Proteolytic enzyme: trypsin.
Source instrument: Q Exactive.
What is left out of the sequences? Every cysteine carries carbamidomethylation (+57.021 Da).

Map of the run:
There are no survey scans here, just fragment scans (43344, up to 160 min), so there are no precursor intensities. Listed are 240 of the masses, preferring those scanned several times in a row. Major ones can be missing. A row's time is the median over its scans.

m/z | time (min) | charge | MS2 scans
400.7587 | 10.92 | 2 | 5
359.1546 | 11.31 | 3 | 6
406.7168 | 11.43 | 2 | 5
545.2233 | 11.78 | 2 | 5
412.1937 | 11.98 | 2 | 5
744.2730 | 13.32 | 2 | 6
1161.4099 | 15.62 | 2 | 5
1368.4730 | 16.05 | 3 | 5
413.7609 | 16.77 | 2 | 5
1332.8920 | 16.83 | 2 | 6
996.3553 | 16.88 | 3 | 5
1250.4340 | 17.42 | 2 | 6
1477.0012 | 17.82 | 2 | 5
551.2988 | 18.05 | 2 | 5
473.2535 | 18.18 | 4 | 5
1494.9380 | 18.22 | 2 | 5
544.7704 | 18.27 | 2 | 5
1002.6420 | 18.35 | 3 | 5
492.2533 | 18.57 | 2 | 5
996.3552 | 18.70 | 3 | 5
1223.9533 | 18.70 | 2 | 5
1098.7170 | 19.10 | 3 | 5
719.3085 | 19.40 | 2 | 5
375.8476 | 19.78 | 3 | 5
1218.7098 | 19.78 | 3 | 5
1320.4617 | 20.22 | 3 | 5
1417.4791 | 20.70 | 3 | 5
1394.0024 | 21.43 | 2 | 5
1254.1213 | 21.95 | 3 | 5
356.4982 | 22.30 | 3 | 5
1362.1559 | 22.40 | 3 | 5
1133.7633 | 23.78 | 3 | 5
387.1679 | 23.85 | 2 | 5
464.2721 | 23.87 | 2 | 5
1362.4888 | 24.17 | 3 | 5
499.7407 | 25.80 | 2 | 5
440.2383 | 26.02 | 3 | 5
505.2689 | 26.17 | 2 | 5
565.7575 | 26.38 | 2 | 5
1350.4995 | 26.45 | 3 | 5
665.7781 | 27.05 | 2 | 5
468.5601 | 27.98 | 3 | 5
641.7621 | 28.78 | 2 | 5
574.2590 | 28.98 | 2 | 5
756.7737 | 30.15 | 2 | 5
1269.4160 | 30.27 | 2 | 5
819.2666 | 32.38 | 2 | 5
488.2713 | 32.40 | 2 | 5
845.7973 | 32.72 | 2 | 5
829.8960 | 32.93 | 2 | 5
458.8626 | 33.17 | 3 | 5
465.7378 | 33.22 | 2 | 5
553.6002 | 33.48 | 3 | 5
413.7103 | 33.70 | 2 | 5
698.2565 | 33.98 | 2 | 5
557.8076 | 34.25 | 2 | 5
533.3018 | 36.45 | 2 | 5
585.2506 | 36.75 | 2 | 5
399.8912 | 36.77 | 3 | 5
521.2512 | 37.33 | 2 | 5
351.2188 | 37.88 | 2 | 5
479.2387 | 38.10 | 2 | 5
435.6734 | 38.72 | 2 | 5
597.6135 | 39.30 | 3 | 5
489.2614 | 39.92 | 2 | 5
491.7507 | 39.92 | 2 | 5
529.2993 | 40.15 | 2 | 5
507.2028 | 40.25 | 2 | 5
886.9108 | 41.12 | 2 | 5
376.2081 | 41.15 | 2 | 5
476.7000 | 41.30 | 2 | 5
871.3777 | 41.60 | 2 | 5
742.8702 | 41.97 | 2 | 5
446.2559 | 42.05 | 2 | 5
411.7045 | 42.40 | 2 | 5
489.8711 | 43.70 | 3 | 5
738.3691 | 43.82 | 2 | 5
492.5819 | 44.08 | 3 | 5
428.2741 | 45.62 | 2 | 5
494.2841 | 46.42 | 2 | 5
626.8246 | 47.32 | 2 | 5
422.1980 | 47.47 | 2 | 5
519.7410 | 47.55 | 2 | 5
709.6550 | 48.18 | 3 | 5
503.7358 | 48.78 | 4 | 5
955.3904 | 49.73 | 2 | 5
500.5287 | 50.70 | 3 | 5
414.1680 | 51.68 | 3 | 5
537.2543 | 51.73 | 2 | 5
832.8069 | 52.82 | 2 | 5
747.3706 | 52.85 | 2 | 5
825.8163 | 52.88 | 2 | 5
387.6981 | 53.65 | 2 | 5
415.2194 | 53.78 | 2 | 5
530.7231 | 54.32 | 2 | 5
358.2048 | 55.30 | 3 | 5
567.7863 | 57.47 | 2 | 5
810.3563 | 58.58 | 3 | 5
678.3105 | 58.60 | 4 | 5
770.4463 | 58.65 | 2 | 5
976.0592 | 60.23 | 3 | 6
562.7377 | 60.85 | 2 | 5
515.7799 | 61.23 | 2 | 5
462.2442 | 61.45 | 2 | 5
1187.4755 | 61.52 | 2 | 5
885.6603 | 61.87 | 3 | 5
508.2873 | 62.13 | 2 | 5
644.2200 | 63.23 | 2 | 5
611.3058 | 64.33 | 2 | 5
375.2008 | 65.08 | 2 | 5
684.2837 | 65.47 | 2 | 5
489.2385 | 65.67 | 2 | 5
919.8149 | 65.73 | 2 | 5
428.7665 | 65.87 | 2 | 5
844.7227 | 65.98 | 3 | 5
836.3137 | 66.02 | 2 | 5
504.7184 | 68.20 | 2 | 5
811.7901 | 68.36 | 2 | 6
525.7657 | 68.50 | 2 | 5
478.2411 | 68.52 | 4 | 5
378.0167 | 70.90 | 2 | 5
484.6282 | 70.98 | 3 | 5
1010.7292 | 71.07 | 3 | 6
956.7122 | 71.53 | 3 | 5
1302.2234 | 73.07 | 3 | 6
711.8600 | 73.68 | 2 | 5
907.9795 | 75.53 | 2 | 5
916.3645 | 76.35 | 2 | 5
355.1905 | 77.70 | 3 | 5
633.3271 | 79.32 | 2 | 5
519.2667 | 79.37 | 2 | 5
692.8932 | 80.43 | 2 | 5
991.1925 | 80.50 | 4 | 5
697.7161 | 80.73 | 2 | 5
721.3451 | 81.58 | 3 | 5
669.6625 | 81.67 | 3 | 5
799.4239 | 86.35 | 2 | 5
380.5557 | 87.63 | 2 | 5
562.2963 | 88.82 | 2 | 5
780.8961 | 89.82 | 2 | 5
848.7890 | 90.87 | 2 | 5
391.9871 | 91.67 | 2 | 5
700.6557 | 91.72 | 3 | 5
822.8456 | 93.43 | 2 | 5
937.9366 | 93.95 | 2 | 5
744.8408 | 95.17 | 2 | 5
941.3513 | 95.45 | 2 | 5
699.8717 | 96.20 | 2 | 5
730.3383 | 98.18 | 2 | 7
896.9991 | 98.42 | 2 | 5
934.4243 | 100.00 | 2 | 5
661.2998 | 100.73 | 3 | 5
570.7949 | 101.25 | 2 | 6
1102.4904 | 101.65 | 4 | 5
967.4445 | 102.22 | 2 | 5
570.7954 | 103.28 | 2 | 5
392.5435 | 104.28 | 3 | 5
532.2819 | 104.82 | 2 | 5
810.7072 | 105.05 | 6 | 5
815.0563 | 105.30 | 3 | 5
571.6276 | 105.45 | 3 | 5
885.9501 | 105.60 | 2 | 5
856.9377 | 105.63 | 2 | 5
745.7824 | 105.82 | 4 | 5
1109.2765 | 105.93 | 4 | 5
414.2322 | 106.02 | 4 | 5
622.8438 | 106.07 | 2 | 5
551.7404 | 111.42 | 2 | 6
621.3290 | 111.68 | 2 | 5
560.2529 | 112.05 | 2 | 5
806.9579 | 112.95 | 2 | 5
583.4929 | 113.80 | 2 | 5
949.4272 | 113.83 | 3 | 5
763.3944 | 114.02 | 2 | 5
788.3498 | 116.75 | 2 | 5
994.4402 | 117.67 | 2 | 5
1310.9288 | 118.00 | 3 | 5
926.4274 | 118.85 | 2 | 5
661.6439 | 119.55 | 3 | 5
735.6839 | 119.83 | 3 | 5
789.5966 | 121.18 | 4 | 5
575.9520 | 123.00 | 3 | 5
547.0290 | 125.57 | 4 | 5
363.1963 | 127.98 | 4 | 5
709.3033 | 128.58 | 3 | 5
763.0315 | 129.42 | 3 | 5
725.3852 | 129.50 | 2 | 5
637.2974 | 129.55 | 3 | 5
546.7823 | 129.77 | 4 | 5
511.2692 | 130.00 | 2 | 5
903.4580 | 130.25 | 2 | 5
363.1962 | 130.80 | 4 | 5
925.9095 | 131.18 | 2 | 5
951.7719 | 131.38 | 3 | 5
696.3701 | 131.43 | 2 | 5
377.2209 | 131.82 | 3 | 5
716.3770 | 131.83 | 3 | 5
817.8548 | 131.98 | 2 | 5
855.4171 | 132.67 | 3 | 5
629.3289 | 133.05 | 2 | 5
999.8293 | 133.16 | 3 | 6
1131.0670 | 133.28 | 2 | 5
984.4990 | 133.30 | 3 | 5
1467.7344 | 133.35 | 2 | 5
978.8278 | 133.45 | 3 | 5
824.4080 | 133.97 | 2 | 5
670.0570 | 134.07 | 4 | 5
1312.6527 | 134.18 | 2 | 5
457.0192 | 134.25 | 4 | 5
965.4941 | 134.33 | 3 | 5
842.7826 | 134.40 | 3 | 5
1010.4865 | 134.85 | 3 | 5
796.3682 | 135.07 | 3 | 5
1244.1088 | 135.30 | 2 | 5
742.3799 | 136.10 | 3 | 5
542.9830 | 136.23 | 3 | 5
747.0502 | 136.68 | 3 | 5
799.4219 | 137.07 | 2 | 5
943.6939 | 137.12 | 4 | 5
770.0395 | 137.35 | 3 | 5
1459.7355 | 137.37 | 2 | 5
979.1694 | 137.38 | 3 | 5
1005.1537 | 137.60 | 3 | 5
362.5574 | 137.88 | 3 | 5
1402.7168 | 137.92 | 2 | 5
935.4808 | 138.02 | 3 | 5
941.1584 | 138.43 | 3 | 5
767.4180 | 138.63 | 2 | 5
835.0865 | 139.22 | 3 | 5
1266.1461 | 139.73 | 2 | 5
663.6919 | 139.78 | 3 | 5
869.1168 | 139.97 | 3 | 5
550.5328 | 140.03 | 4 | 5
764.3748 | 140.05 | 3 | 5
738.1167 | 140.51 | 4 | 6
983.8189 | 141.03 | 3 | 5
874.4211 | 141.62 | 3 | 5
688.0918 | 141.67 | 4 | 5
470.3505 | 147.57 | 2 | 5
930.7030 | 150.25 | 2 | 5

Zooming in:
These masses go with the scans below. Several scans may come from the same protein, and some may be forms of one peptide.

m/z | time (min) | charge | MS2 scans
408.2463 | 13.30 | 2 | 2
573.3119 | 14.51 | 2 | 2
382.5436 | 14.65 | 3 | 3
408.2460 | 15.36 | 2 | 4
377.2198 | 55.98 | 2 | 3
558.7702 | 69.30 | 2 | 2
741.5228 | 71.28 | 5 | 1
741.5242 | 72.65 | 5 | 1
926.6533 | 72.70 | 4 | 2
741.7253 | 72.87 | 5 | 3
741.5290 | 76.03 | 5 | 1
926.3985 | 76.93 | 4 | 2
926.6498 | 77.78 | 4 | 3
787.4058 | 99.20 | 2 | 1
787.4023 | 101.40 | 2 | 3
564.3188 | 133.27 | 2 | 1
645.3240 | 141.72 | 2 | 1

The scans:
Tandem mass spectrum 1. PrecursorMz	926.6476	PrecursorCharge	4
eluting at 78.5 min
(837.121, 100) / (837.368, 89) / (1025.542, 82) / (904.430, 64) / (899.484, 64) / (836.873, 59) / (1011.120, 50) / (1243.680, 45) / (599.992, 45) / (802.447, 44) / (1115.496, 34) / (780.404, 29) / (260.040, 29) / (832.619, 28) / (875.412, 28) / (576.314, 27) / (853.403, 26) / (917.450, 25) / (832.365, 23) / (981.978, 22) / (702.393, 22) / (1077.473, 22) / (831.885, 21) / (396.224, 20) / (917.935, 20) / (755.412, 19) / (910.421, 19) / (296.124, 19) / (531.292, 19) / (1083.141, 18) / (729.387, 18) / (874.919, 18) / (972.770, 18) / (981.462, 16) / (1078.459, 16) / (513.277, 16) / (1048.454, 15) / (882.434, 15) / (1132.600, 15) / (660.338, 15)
Identified fragments: 780.404 [y15++]; 802.447 [y7]; 836.873 [y32++++]; 837.121 [y32++++ isotope]; 837.368 [y32++++ 2nd isotope]; 917.450 [y8]; 972.770 [y28+++]; 981.462 [y19++]; 1011.120 [y29+++]; 1083.141 [y31+++]; 1115.496 [y32+++]; 1132.600 [y10]
Peptide call: EETPSEN[Deamidated]GMNN[Deamidated]GDHEVASEDGPSSVSKDPAKTTER
Confidence: toss-up, 55%
Other possibilities: EETPSEN[Deamidated]GMN[Deamidated]NGDHEVASEDGPSSVSKDPAKTTER - long shot, 10%; EETPSENGMN[Deamidated]N[Deamidated]GDHEVASEDGPSSVSKDPAKTTER - long shot, 10%

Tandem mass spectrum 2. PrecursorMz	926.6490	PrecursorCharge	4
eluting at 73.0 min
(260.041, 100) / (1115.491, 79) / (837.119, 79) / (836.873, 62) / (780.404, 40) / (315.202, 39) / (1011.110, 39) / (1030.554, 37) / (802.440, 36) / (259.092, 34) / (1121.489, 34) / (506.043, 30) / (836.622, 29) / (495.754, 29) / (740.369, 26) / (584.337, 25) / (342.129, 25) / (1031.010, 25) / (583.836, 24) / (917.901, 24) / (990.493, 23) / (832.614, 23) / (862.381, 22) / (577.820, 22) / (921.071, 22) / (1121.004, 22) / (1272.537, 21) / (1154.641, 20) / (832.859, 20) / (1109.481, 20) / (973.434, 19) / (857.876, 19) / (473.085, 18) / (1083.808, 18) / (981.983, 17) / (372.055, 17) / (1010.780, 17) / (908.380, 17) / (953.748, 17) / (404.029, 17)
Identified fragments: 259.092 [b2]; 315.202 [int. VSK]; 342.129 [b3-H2O]; 780.404 [y15++]; 802.440 [y7]; 1011.110 [y29+++]; 1031.010 [y20++]; 1115.491 [y32+++]
Peptide call: EETPSEN[Deamidated]GMNN[Deamidated]GDHEVASEDGPSSVSKDPAKTTER
Confidence: toss-up, 40%
Other possibilities: EETPSEN[Deamidated]GMN[Deamidated]NGDHEVASEDGPSSVSKDPAKTTER - long shot, 10%; EETPSENGMN[Deamidated]N[Deamidated]GDHEVASEDGPSSVSKDPAKTTER - long shot, 10%

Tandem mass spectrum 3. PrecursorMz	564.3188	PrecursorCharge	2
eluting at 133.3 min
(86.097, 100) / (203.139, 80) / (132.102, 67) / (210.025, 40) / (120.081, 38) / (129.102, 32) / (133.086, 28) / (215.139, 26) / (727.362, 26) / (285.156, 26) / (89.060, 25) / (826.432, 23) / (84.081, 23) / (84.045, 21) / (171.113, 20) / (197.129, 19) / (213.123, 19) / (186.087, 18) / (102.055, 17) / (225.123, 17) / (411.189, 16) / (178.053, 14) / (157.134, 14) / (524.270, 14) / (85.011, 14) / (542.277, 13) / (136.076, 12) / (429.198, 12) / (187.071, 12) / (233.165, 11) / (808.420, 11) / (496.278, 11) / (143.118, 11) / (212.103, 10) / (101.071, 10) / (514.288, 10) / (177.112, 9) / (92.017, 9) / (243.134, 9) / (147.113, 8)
Identified fragments: 84.045 [imm(E-H2O)]; 86.097 [imm(L/I)]; 101.071 [imm(Q)]; 102.055 [a1]; 132.102 [y1]; 143.118 [int. GI-CO]; 171.113 [int. GI]; 186.087 [int. GQ]; 187.071 [int. EG]; 203.139 [y2]; 215.139 [a2]; 225.123 [b2-H2O]; 243.134 [b2]; 285.156 [int. GQV]; 411.189 [b4-H2O]; 429.198 [b4]; 514.288 [a5]; 524.270 [b5-H2O]; 542.277 [b5]; 727.362 [b7]; 808.420 [b8-H2O]; 826.432 [b8]
Peptide call: EIEGIGQVVAL
Confidence: near certain, 99%

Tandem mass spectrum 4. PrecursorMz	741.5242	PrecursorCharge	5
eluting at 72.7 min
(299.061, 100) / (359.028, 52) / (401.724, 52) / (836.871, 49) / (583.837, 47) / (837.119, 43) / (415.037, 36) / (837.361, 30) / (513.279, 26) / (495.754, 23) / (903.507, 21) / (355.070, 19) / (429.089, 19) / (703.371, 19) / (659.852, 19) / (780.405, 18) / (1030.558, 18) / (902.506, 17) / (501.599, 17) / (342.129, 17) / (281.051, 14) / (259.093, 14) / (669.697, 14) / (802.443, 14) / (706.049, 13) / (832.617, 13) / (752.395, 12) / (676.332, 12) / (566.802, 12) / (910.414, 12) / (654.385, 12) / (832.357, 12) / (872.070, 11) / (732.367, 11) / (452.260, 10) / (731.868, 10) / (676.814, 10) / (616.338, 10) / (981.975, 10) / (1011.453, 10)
Identified fragments: 259.093 [b2]; 342.129 [b3-H2O]; 401.724 [y7++]; 501.599 [y14+++]; 566.802 [y10++]; 616.338 [y11++]; 659.852 [y12++]; 703.371 [y13++]; 780.405 [y15++]; 802.443 [y7]
Peptide call: EETPSEN[Deamidated]GMNNGDHEVASEDGPSSVSKDPAKTTER picked at isotope +1
Confidence: long shot, 30%
Other possibilities: EETPSEN[Deamidated]GMNN[Deamidated]GDHEVASEDGPSSVSKDPAKTTER - long shot, 15%; EETPSENGMN[Deamidated]NGDHEVASEDGPSSVSKDPAKTTER picked at isotope +1 - long shot, 5%

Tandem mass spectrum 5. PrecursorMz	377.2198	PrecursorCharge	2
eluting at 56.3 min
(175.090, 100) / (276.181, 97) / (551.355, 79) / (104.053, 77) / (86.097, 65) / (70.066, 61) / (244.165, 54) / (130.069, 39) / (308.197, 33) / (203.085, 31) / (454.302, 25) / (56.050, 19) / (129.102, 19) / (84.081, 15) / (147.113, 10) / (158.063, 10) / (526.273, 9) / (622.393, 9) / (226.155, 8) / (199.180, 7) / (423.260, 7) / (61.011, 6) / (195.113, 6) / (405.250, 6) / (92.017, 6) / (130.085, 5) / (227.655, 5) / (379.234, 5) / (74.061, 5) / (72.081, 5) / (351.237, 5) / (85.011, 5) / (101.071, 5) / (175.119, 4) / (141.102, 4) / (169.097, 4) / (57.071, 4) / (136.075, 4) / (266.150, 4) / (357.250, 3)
Identified fragments: 70.066 [imm(P)]; 84.081 [imm(K-NH3)]; 86.097 [imm(L/I)]; 104.053 [imm(M)]; 129.102 [y1-H2O]; 130.085 [y1-NH3]; 141.102 [int. AP-CO]; 147.113 [y1]; 169.097 [int. AP]; 175.090 [a2]; 195.113 [int. PP]; 203.085 [b2]; 226.155 [y2-H2O]; 227.655 [y4++]; 244.165 [y2]; 266.150 [int. APP]; 276.181 [y5++]; 308.197 [int. PPL]; 357.250 [y3]; 379.234 [int. APPL]; 405.250 [int. PPLP]; 454.302 [y4]; 551.355 [y5]; 622.393 [y6]
Peptide call: MAPPLPK
Confidence: toss-up, 50%
Other possibilities: MAPPIPK - toss-up, 50%
From: Uncharacterized protein LOC104229142 (LOC104229142, A0A1U7X0P0, Nicotiana sylvestris)

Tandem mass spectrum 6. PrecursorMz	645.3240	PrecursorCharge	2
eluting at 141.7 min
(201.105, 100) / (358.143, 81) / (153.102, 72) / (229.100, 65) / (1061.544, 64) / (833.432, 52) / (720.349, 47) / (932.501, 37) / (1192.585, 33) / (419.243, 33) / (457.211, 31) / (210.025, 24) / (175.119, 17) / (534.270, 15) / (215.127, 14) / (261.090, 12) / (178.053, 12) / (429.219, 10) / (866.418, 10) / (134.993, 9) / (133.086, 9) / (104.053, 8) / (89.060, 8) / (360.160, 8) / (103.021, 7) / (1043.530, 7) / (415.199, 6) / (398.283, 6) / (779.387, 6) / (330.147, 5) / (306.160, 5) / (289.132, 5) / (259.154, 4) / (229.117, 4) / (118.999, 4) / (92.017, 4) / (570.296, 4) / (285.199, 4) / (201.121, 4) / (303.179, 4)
Identified fragments: 104.053 [imm(M)]; 175.119 [y1]; 201.105 [a2]; 201.121 [int. EV-CO]; 229.100 [b2]; 229.117 [int. EV]; 261.090 [int. ME]; 289.132 [y2-NH3]; 306.160 [y2]; 330.147 [a3]; 358.143 [b3]; 360.160 [int. MEV]; 415.199 [int. IWD]; 419.243 [y3]; 429.219 [a4]; 457.211 [b4]; 534.270 [y4]; 570.296 [b5]; 720.349 [y5]; 833.432 [y6]; 932.501 [y7]; 1043.530 [y8-H2O]; 1061.544 [y8]; 1192.585 [y9]
Peptide call: PMEVIWDIMR
Confidence: near certain, 99%

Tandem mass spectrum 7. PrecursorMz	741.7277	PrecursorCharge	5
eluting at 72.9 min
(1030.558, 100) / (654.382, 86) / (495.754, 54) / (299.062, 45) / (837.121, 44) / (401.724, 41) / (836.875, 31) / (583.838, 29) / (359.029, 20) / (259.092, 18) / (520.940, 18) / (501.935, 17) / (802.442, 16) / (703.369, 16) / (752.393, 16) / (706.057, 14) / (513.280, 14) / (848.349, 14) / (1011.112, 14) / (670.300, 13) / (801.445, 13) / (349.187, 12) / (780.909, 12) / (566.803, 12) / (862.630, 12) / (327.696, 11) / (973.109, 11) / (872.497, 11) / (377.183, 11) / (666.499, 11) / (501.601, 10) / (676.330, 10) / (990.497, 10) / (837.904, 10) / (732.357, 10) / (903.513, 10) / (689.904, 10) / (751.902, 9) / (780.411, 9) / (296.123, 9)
Identified fragments: 259.092 [b2]; 349.187 [y9+++]; 401.724 [y7++]; 501.601 [y14+++]; 501.935 [y14+++ isotope]; 566.803 [y10++]; 703.369 [y13++]; 751.902 [y14++]; 780.411 [y15++]; 780.909 [y15++ isotope]; 802.442 [y7]; 837.904 [y16++]
Peptide call: EETPSEN[Deamidated]GMNNGDHEVASEDGPSSVSKDPAKTTER picked at isotope +2
Confidence: long shot, 25%
Other possibilities: EETPSENGMNN[Deamidated]GDHEVASEDGPSSVSKDPAKTTER picked at isotope +2 - long shot, 25%; EETPSENGMNNGDHEVASEDGPSSVSKDPAKTTER picked at isotope +3 - long shot, 5%

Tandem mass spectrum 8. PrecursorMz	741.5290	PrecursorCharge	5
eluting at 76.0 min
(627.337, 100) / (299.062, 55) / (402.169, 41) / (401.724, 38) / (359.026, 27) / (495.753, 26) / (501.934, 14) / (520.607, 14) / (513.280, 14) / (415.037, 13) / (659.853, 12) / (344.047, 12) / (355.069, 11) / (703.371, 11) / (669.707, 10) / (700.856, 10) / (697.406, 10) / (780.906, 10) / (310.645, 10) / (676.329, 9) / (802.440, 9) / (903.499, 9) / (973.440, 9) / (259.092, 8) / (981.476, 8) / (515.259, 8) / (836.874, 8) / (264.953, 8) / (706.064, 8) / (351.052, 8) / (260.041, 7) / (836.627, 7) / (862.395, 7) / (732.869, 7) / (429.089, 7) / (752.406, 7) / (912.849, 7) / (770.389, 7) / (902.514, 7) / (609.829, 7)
Identified fragments: 259.092 [b2]; 401.724 [y7++]; 520.607 [y15+++]; 659.853 [y12++]; 703.371 [y13++]; 802.440 [y7]; 981.476 [y19++]
Peptide call: EETPSENGMNNGDHEVASEDGPSSVSKDPAKTTER picked at isotope +2
Confidence: toss-up, 45%
Other possibilities: EETPSEN[Deamidated]GMNNGDHEVASEDGPSSVSKDPAKTTER picked at isotope +1 - long shot, 5%; EETPSENGMNN[Deamidated]GDHEVASEDGPSSVSKDPAKTTER picked at isotope +1 - long shot, 5%

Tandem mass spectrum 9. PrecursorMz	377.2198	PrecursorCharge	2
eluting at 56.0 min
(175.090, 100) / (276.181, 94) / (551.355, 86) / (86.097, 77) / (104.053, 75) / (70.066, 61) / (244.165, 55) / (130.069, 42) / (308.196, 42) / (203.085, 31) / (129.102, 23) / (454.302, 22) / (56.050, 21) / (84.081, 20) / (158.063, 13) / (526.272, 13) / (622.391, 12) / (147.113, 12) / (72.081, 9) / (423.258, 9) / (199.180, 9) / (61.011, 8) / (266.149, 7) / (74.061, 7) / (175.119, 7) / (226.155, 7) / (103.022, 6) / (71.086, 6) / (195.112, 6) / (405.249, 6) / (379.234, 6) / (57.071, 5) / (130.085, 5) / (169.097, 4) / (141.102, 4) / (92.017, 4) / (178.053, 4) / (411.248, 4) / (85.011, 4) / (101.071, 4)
Identified fragments: 70.066 [imm(P)]; 84.081 [imm(K-NH3)]; 86.097 [imm(L/I)]; 104.053 [imm(M)]; 129.102 [y1-H2O]; 130.085 [y1-NH3]; 141.102 [int. AP-CO]; 147.113 [y1]; 169.097 [int. AP]; 175.090 [a2]; 195.112 [int. PP]; 203.085 [b2]; 226.155 [y2-H2O]; 244.165 [y2]; 266.149 [int. APP]; 276.181 [y5++]; 308.196 [int. PPL]; 379.234 [int. APPL]; 405.249 [int. PPLP]; 454.302 [y4]; 551.355 [y5]; 622.391 [y6]
Peptide call: MAPPLPK
Confidence: toss-up, 50%
Other possibilities: MAPPIPK - toss-up, 50%
From: Uncharacterized protein LOC104229142 (LOC104229142, A0A1U7X0P0, Nicotiana sylvestris)

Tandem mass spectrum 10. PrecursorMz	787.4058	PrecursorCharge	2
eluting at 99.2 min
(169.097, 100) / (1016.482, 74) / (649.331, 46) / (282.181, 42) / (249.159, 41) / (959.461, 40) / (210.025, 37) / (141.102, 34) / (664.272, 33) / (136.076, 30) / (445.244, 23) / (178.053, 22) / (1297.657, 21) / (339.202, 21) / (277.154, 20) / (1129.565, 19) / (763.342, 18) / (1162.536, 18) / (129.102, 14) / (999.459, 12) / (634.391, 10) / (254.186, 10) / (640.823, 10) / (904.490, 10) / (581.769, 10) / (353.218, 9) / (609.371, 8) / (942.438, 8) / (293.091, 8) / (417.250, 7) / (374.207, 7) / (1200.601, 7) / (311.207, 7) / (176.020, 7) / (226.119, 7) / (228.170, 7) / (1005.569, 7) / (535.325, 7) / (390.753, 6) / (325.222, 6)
Identified fragments: 136.076 [imm(Y)]; 141.102 [int. PA-CO]; 169.097 [int. PA]; 228.170 [int. VK]; 249.159 [a2]; 277.154 [b2]; 282.181 [int. LPA]; 293.091 [y2]; 339.202 [int. PAIG]; 353.218 [int. GPVV]; 374.207 [b3]; 417.250 [a4]; 445.244 [b4]; 535.325 [int. PAIGPV]; 640.823 [y12-NH3++]; 649.331 [y12++]; 664.272 [y5]; 763.342 [y6]; 942.438 [y8-NH3]; 959.461 [y8]; 999.459 [y9-NH3]; 1016.482 [y9]; 1129.565 [y10]; 1200.601 [y11]; 1297.657 [y12]
Peptide call: YLPAIGPVVKQDCN
Confidence: near certain, 99%

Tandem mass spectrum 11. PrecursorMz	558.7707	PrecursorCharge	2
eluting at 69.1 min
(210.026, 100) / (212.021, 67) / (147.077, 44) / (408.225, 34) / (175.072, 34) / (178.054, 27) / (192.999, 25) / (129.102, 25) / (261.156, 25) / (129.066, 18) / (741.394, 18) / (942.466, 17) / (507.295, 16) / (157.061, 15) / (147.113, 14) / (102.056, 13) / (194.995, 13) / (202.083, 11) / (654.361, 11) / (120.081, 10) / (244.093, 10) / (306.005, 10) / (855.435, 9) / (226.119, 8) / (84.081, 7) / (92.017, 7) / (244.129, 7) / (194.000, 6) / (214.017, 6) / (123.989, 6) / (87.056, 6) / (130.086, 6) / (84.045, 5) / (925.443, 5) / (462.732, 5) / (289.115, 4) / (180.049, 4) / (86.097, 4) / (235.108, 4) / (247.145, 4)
Identified fragments: 84.081 [imm(K-NH3)]; 87.056 [imm(N)]; 120.081 [imm(F)]; 129.102 [y1-H2O]; 130.086 [y1-NH3]; 147.077 [a2]; 147.113 [y1]; 157.061 [b2-H2O]; 175.072 [b2]; 202.083 [int. SN]; 235.108 [int. SF]; 244.093 [b3-H2O]; 244.129 [y2-NH3]; 247.145 [int. FV]; 261.156 [y2]; 289.115 [int. SSN]; 408.225 [y3]; 462.732 [y8-H2O++]; 507.295 [y4]; 654.361 [y5]; 741.394 [y6]; 855.435 [y7]; 925.443 [y8-NH3]; 942.466 [y8]
Peptide call: SSSNSFVFNK
Confidence: near certain, 99%

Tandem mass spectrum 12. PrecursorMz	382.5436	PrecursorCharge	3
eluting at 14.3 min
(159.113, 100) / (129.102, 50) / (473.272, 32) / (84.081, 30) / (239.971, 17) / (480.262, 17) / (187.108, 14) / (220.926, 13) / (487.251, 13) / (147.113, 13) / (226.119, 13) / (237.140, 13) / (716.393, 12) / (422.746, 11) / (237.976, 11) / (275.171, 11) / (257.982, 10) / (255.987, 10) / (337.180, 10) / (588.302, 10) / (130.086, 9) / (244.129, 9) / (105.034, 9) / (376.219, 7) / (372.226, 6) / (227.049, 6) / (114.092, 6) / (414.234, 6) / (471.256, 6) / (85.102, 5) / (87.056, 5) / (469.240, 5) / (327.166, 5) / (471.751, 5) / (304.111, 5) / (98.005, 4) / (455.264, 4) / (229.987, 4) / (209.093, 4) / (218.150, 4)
Identified fragments: 84.081 [imm(K-NH3)]; 129.102 [y1-H2O]; 130.086 [y1-NH3]; 147.113 [y1]; 159.113 [a2]; 187.108 [b2]; 218.150 [y2]; 237.140 [y5++]; 244.129 [int. DK]; 275.171 [y3]; 327.166 [int. PTGA]; 337.180 [b6++]; 372.226 [int. DKK]; 376.219 [y4]; 414.234 [y8-NH3++]; 422.746 [y8++]; 455.264 [y5-H2O]; 471.256 [y9-H2O++]; 471.751 [y9-NH3++]; 473.272 [y5]; 480.262 [y9++]; 487.251 [int. DKKD]; 588.302 [y6]; 716.393 [y7]
Peptide call: SVDKKDPTGAK
Confidence: near certain, 99%

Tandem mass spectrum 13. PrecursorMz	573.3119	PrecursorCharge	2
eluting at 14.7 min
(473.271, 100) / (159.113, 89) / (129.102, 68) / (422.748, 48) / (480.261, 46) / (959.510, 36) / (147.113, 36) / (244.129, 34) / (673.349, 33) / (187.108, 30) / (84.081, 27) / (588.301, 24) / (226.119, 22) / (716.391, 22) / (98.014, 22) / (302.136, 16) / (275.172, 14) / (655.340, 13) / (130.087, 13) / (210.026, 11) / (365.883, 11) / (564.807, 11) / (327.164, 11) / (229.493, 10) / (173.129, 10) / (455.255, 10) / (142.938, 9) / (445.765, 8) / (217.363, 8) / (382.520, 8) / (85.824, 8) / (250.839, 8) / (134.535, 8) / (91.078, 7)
Same neutral mass as scan 12, at another charge and at about the same time. Recurring here: scan 12's b2, y1, y3, y5, y6, y7, y8++ and y9++.
Identified fragments: 84.081 [imm(K-NH3)]; 129.102 [y1-H2O]; 130.087 [y1-NH3]; 147.113 [y1]; 159.113 [a2]; 187.108 [b2]; 244.129 [int. DK]; 275.172 [y3]; 302.136 [b3]; 327.164 [int. PTGA]; 422.748 [y8++]; 455.255 [y5-H2O]; 473.271 [y5]; 480.261 [y9++]; 564.807 [prec-NH3++]; 588.301 [y6]; 655.340 [b6-H2O]; 673.349 [b6]; 716.391 [y7]; 959.510 [y9]
Peptide call: SVDKKDPTGAK
Confidence: near certain, 99%

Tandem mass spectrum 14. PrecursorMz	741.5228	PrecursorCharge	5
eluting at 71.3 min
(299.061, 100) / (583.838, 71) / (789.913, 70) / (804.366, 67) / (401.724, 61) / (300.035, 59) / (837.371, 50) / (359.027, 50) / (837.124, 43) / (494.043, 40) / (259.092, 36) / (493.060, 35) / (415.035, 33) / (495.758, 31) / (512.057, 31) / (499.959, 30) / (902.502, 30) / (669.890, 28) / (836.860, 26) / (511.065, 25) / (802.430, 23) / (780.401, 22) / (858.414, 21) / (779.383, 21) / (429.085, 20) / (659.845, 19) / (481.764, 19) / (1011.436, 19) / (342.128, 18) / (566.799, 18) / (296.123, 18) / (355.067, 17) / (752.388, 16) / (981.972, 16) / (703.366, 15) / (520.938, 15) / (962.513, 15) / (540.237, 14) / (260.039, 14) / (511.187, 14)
Identified fragments: 259.092 [b2]; 342.128 [b3-H2O]; 401.724 [y7++]; 566.799 [y10++]; 659.845 [y12++]; 703.366 [y13++]; 780.401 [y15++]; 802.430 [y7]
Peptide call: EETPSEN[Deamidated]GMNN[Deamidated]GDHEVASEDGPSSVSKDPAKTTER
Confidence: long shot, 35%
Other possibilities: EETPSEN[Deamidated]GMN[Deamidated]NGDHEVASEDGPSSVSKDPAKTTER - long shot, 5%; EETPSENGMN[Deamidated]N[Deamidated]GDHEVASEDGPSSVSKDPAKTTER - long shot, 5%

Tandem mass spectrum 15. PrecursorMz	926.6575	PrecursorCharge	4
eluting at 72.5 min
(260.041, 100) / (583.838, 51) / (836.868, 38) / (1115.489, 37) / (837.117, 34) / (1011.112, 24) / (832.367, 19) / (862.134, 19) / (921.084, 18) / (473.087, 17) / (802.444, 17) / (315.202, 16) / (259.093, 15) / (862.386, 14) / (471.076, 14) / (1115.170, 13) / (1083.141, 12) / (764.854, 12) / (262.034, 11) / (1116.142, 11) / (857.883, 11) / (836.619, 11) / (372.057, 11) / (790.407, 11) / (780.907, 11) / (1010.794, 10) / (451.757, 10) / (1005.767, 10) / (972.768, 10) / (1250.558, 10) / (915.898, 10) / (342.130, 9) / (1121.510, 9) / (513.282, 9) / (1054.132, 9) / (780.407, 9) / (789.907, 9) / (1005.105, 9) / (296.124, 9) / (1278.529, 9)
Identified fragments: 259.093 [b2]; 342.130 [b3-H2O]; 780.407 [y15++]; 780.907 [y15++ isotope]; 802.444 [y7]; 836.619 [y32++++]; 836.868 [y32++++ isotope]; 837.117 [y32++++ 2nd isotope]; 1010.794 [y29+++]; 1115.170 [y32+++]
Peptide call: EETPSEN[Deamidated]GMNNGDHEVASEDGPSSVSKDPAKTTER picked at isotope +1
Confidence: long shot, 20%
Other possibilities: EETPSENGMNN[Deamidated]GDHEVASEDGPSSVSKDPAKTTER picked at isotope +1 - long shot, 20%; EETPSENGMNNGDHEVASEDGPSSVSKDPAKTTER picked at isotope +2 - long shot, 10%

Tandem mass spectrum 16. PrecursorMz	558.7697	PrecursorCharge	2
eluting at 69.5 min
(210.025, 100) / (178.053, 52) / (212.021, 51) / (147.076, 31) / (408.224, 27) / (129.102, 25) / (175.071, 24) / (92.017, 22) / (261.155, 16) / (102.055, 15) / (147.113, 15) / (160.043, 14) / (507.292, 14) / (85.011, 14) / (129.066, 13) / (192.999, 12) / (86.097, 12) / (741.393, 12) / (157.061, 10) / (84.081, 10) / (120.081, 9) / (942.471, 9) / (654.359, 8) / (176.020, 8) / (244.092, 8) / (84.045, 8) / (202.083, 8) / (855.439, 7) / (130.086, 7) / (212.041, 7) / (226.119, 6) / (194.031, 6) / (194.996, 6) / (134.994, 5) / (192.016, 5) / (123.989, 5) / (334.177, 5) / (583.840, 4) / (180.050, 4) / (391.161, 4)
Same precursor as scan 11 and at about the same time. Recurring here: scan 11's y1, y2, y3, y4, y5, y6, y7 and y8.
Identified fragments: 84.081 [imm(K-NH3)]; 120.081 [imm(F)]; 129.102 [y1-H2O]; 130.086 [y1-NH3]; 147.076 [a2]; 147.113 [y1]; 157.061 [b2-H2O]; 175.071 [b2]; 244.092 [b3-H2O]; 261.155 [y2]; 334.177 [int. SFV]; 408.224 [y3]; 507.292 [y4]; 654.359 [y5]; 741.393 [y6]; 855.439 [y7]; 942.471 [y8]
Peptide call: SSSNSFVFNK
Confidence: near certain, 99%

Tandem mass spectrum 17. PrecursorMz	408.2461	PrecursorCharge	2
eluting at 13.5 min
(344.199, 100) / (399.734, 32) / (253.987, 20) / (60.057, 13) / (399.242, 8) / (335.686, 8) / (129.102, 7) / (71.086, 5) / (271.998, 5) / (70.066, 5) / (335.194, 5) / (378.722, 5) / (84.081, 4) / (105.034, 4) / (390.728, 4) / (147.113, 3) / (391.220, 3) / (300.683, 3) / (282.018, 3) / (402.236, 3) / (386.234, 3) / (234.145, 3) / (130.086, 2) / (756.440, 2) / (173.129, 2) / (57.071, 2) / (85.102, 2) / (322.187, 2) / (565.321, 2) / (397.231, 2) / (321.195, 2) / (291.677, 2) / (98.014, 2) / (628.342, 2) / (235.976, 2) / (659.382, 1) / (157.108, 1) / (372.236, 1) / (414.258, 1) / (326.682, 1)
Identified fragments: 70.066 [imm(P)]; 84.081 [imm(K-NH3)]; 129.102 [y1-H2O]; 130.086 [y1-NH3]; 147.113 [y1]; 234.145 [y2]; 291.677 [b5++]; 326.682 [b6-NH3++]; 335.194 [b6++]; 397.231 [b3-NH3]; 399.242 [prec-H2O++]; 399.734 [prec-NH3++]; 402.236 [y4]; 414.258 [b3]; 565.321 [b5-NH3]; 659.382 [y6]
Peptide call: RTRPASK
Confidence: very likely, 95%

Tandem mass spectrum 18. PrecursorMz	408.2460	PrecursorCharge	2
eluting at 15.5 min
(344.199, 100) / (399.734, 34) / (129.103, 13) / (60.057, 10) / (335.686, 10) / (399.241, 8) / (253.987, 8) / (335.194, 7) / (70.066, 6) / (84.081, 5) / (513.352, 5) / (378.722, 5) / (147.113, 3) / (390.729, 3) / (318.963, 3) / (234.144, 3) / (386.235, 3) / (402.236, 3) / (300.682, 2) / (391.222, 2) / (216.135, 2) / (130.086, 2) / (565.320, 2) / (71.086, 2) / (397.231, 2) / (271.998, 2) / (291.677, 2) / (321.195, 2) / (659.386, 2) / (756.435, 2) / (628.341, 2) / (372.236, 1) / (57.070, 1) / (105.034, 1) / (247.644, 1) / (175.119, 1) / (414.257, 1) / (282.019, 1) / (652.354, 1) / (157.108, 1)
Same precursor as scan 17, but 2 min later. The peaks in common include that scan's b3, b5++, b6++, y1, y2, y4 and y6.
Identified fragments: 70.066 [imm(P)]; 84.081 [imm(K-NH3)]; 129.103 [y1-H2O]; 130.086 [y1-NH3]; 147.113 [y1]; 216.135 [y2-H2O]; 234.144 [y2]; 247.644 [b4-NH3++]; 291.677 [b5++]; 335.194 [b6++]; 397.231 [b3-NH3]; 399.241 [prec-H2O++]; 399.734 [prec-NH3++]; 402.236 [y4]; 414.257 [b3]; 565.320 [b5-NH3]; 652.354 [b6-NH3]; 659.386 [y6]
Peptide call: RTRPASK
Confidence: near certain, 98%

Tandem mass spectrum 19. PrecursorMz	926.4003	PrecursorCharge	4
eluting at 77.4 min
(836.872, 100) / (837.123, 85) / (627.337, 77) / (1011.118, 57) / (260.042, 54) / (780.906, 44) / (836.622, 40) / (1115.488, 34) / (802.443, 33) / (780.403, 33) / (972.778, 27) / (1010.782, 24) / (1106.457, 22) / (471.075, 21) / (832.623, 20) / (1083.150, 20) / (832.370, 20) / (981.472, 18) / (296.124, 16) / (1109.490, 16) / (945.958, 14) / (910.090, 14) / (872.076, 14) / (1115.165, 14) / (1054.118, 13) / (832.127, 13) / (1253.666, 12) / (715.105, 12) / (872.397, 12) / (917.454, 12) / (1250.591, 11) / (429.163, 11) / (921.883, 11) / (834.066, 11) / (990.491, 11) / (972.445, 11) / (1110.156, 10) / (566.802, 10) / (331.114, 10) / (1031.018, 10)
Identified fragments: 566.802 [y10++]; 780.403 [y15++]; 780.906 [y15++ isotope]; 802.443 [y7]; 836.622 [y32++++]; 836.872 [y32++++ isotope]; 837.123 [y32++++ 2nd isotope]; 917.454 [y8]; 945.958 [y18++]; 972.445 [y28+++]; 972.778 [y28+++ isotope]; 981.472 [y19++]; 1010.782 [y29+++]; 1011.118 [y29+++ isotope]; 1031.018 [y20++]; 1115.165 [y32+++]
Peptide call: EETPSEN[Deamidated]GMNNGDHEVASEDGPSSVSKDPAKTTER
Confidence: long shot, 35%
Other possibilities: EETPSENGMNN[Deamidated]GDHEVASEDGPSSVSKDPAKTTER - long shot, 35%; EETPSENGMN[Deamidated]NGDHEVASEDGPSSVSKDPAKTTER - long shot, 5%

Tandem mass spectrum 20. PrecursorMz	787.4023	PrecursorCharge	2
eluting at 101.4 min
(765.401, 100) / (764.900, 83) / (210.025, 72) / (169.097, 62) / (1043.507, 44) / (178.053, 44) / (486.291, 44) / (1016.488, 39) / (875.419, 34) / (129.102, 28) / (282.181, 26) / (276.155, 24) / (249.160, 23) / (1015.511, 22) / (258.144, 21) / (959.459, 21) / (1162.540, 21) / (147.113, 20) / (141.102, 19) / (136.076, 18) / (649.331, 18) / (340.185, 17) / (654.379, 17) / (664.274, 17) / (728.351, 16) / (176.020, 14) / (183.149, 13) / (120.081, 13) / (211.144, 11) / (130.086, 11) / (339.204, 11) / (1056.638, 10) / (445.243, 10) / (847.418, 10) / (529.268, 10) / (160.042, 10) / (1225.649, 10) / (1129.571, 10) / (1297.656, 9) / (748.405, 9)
Same precursor as scan 10, but 2 min later. The peaks in common include scan 10's b4, y5, y8, y9, y10, y12 and y12++.
Identified fragments: 136.076 [imm(Y)]; 249.160 [a2]; 445.243 [b4]; 649.331 [y12++]; 664.274 [y5]; 959.459 [y8]; 1016.488 [y9]; 1129.571 [y10]; 1297.656 [y12]
Peptide call: YLPAIGPVVKQDCN
Confidence: likely, 80%

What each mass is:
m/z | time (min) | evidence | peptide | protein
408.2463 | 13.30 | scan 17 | RTRPASK | -
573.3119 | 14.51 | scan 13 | SVDKKDPTGAK | -
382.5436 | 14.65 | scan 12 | SVDKKDPTGAK | -
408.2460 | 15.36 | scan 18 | RTRPASK | -
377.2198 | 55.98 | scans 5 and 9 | MAPPLPK (I or L uncertain) | Uncharacterized protein LOC104229142 (A0A1U7X0P0)
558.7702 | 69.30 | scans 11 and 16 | SSSNSFVFNK | -
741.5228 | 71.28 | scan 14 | EETPSEN[Deamidated]GMNN[Deamidated]GDHEVASEDGPSSVSKDPAKTTER (only a guess) | -
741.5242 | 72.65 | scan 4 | EETPSEN[Deamidated]GMNNGDHEVASEDGPSSVSKDPAKTTER picked at isotope +1 (only a guess) | -
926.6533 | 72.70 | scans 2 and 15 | EETPSEN[Deamidated]GMNN[Deamidated]GDHEVASEDGPSSVSKDPAKTTER (only a guess) | -
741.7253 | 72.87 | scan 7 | EETPSEN[Deamidated]GMNNGDHEVASEDGPSSVSKDPAKTTER picked at isotope +2 (only a guess) | -
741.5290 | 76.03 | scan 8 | EETPSENGMNNGDHEVASEDGPSSVSKDPAKTTER picked at isotope +2 (only a guess) | -
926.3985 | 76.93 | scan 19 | EETPSEN[Deamidated]GMNNGDHEVASEDGPSSVSKDPAKTTER (only a guess) | -
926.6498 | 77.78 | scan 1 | EETPSEN[Deamidated]GMNN[Deamidated]GDHEVASEDGPSSVSKDPAKTTER (uncertain) | -
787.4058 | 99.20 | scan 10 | YLPAIGPVVKQDCN | -
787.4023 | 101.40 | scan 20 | YLPAIGPVVKQDCN (uncertain) | -
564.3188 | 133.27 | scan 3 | EIEGIGQVVAL | -
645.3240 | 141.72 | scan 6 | PMEVIWDIMR | -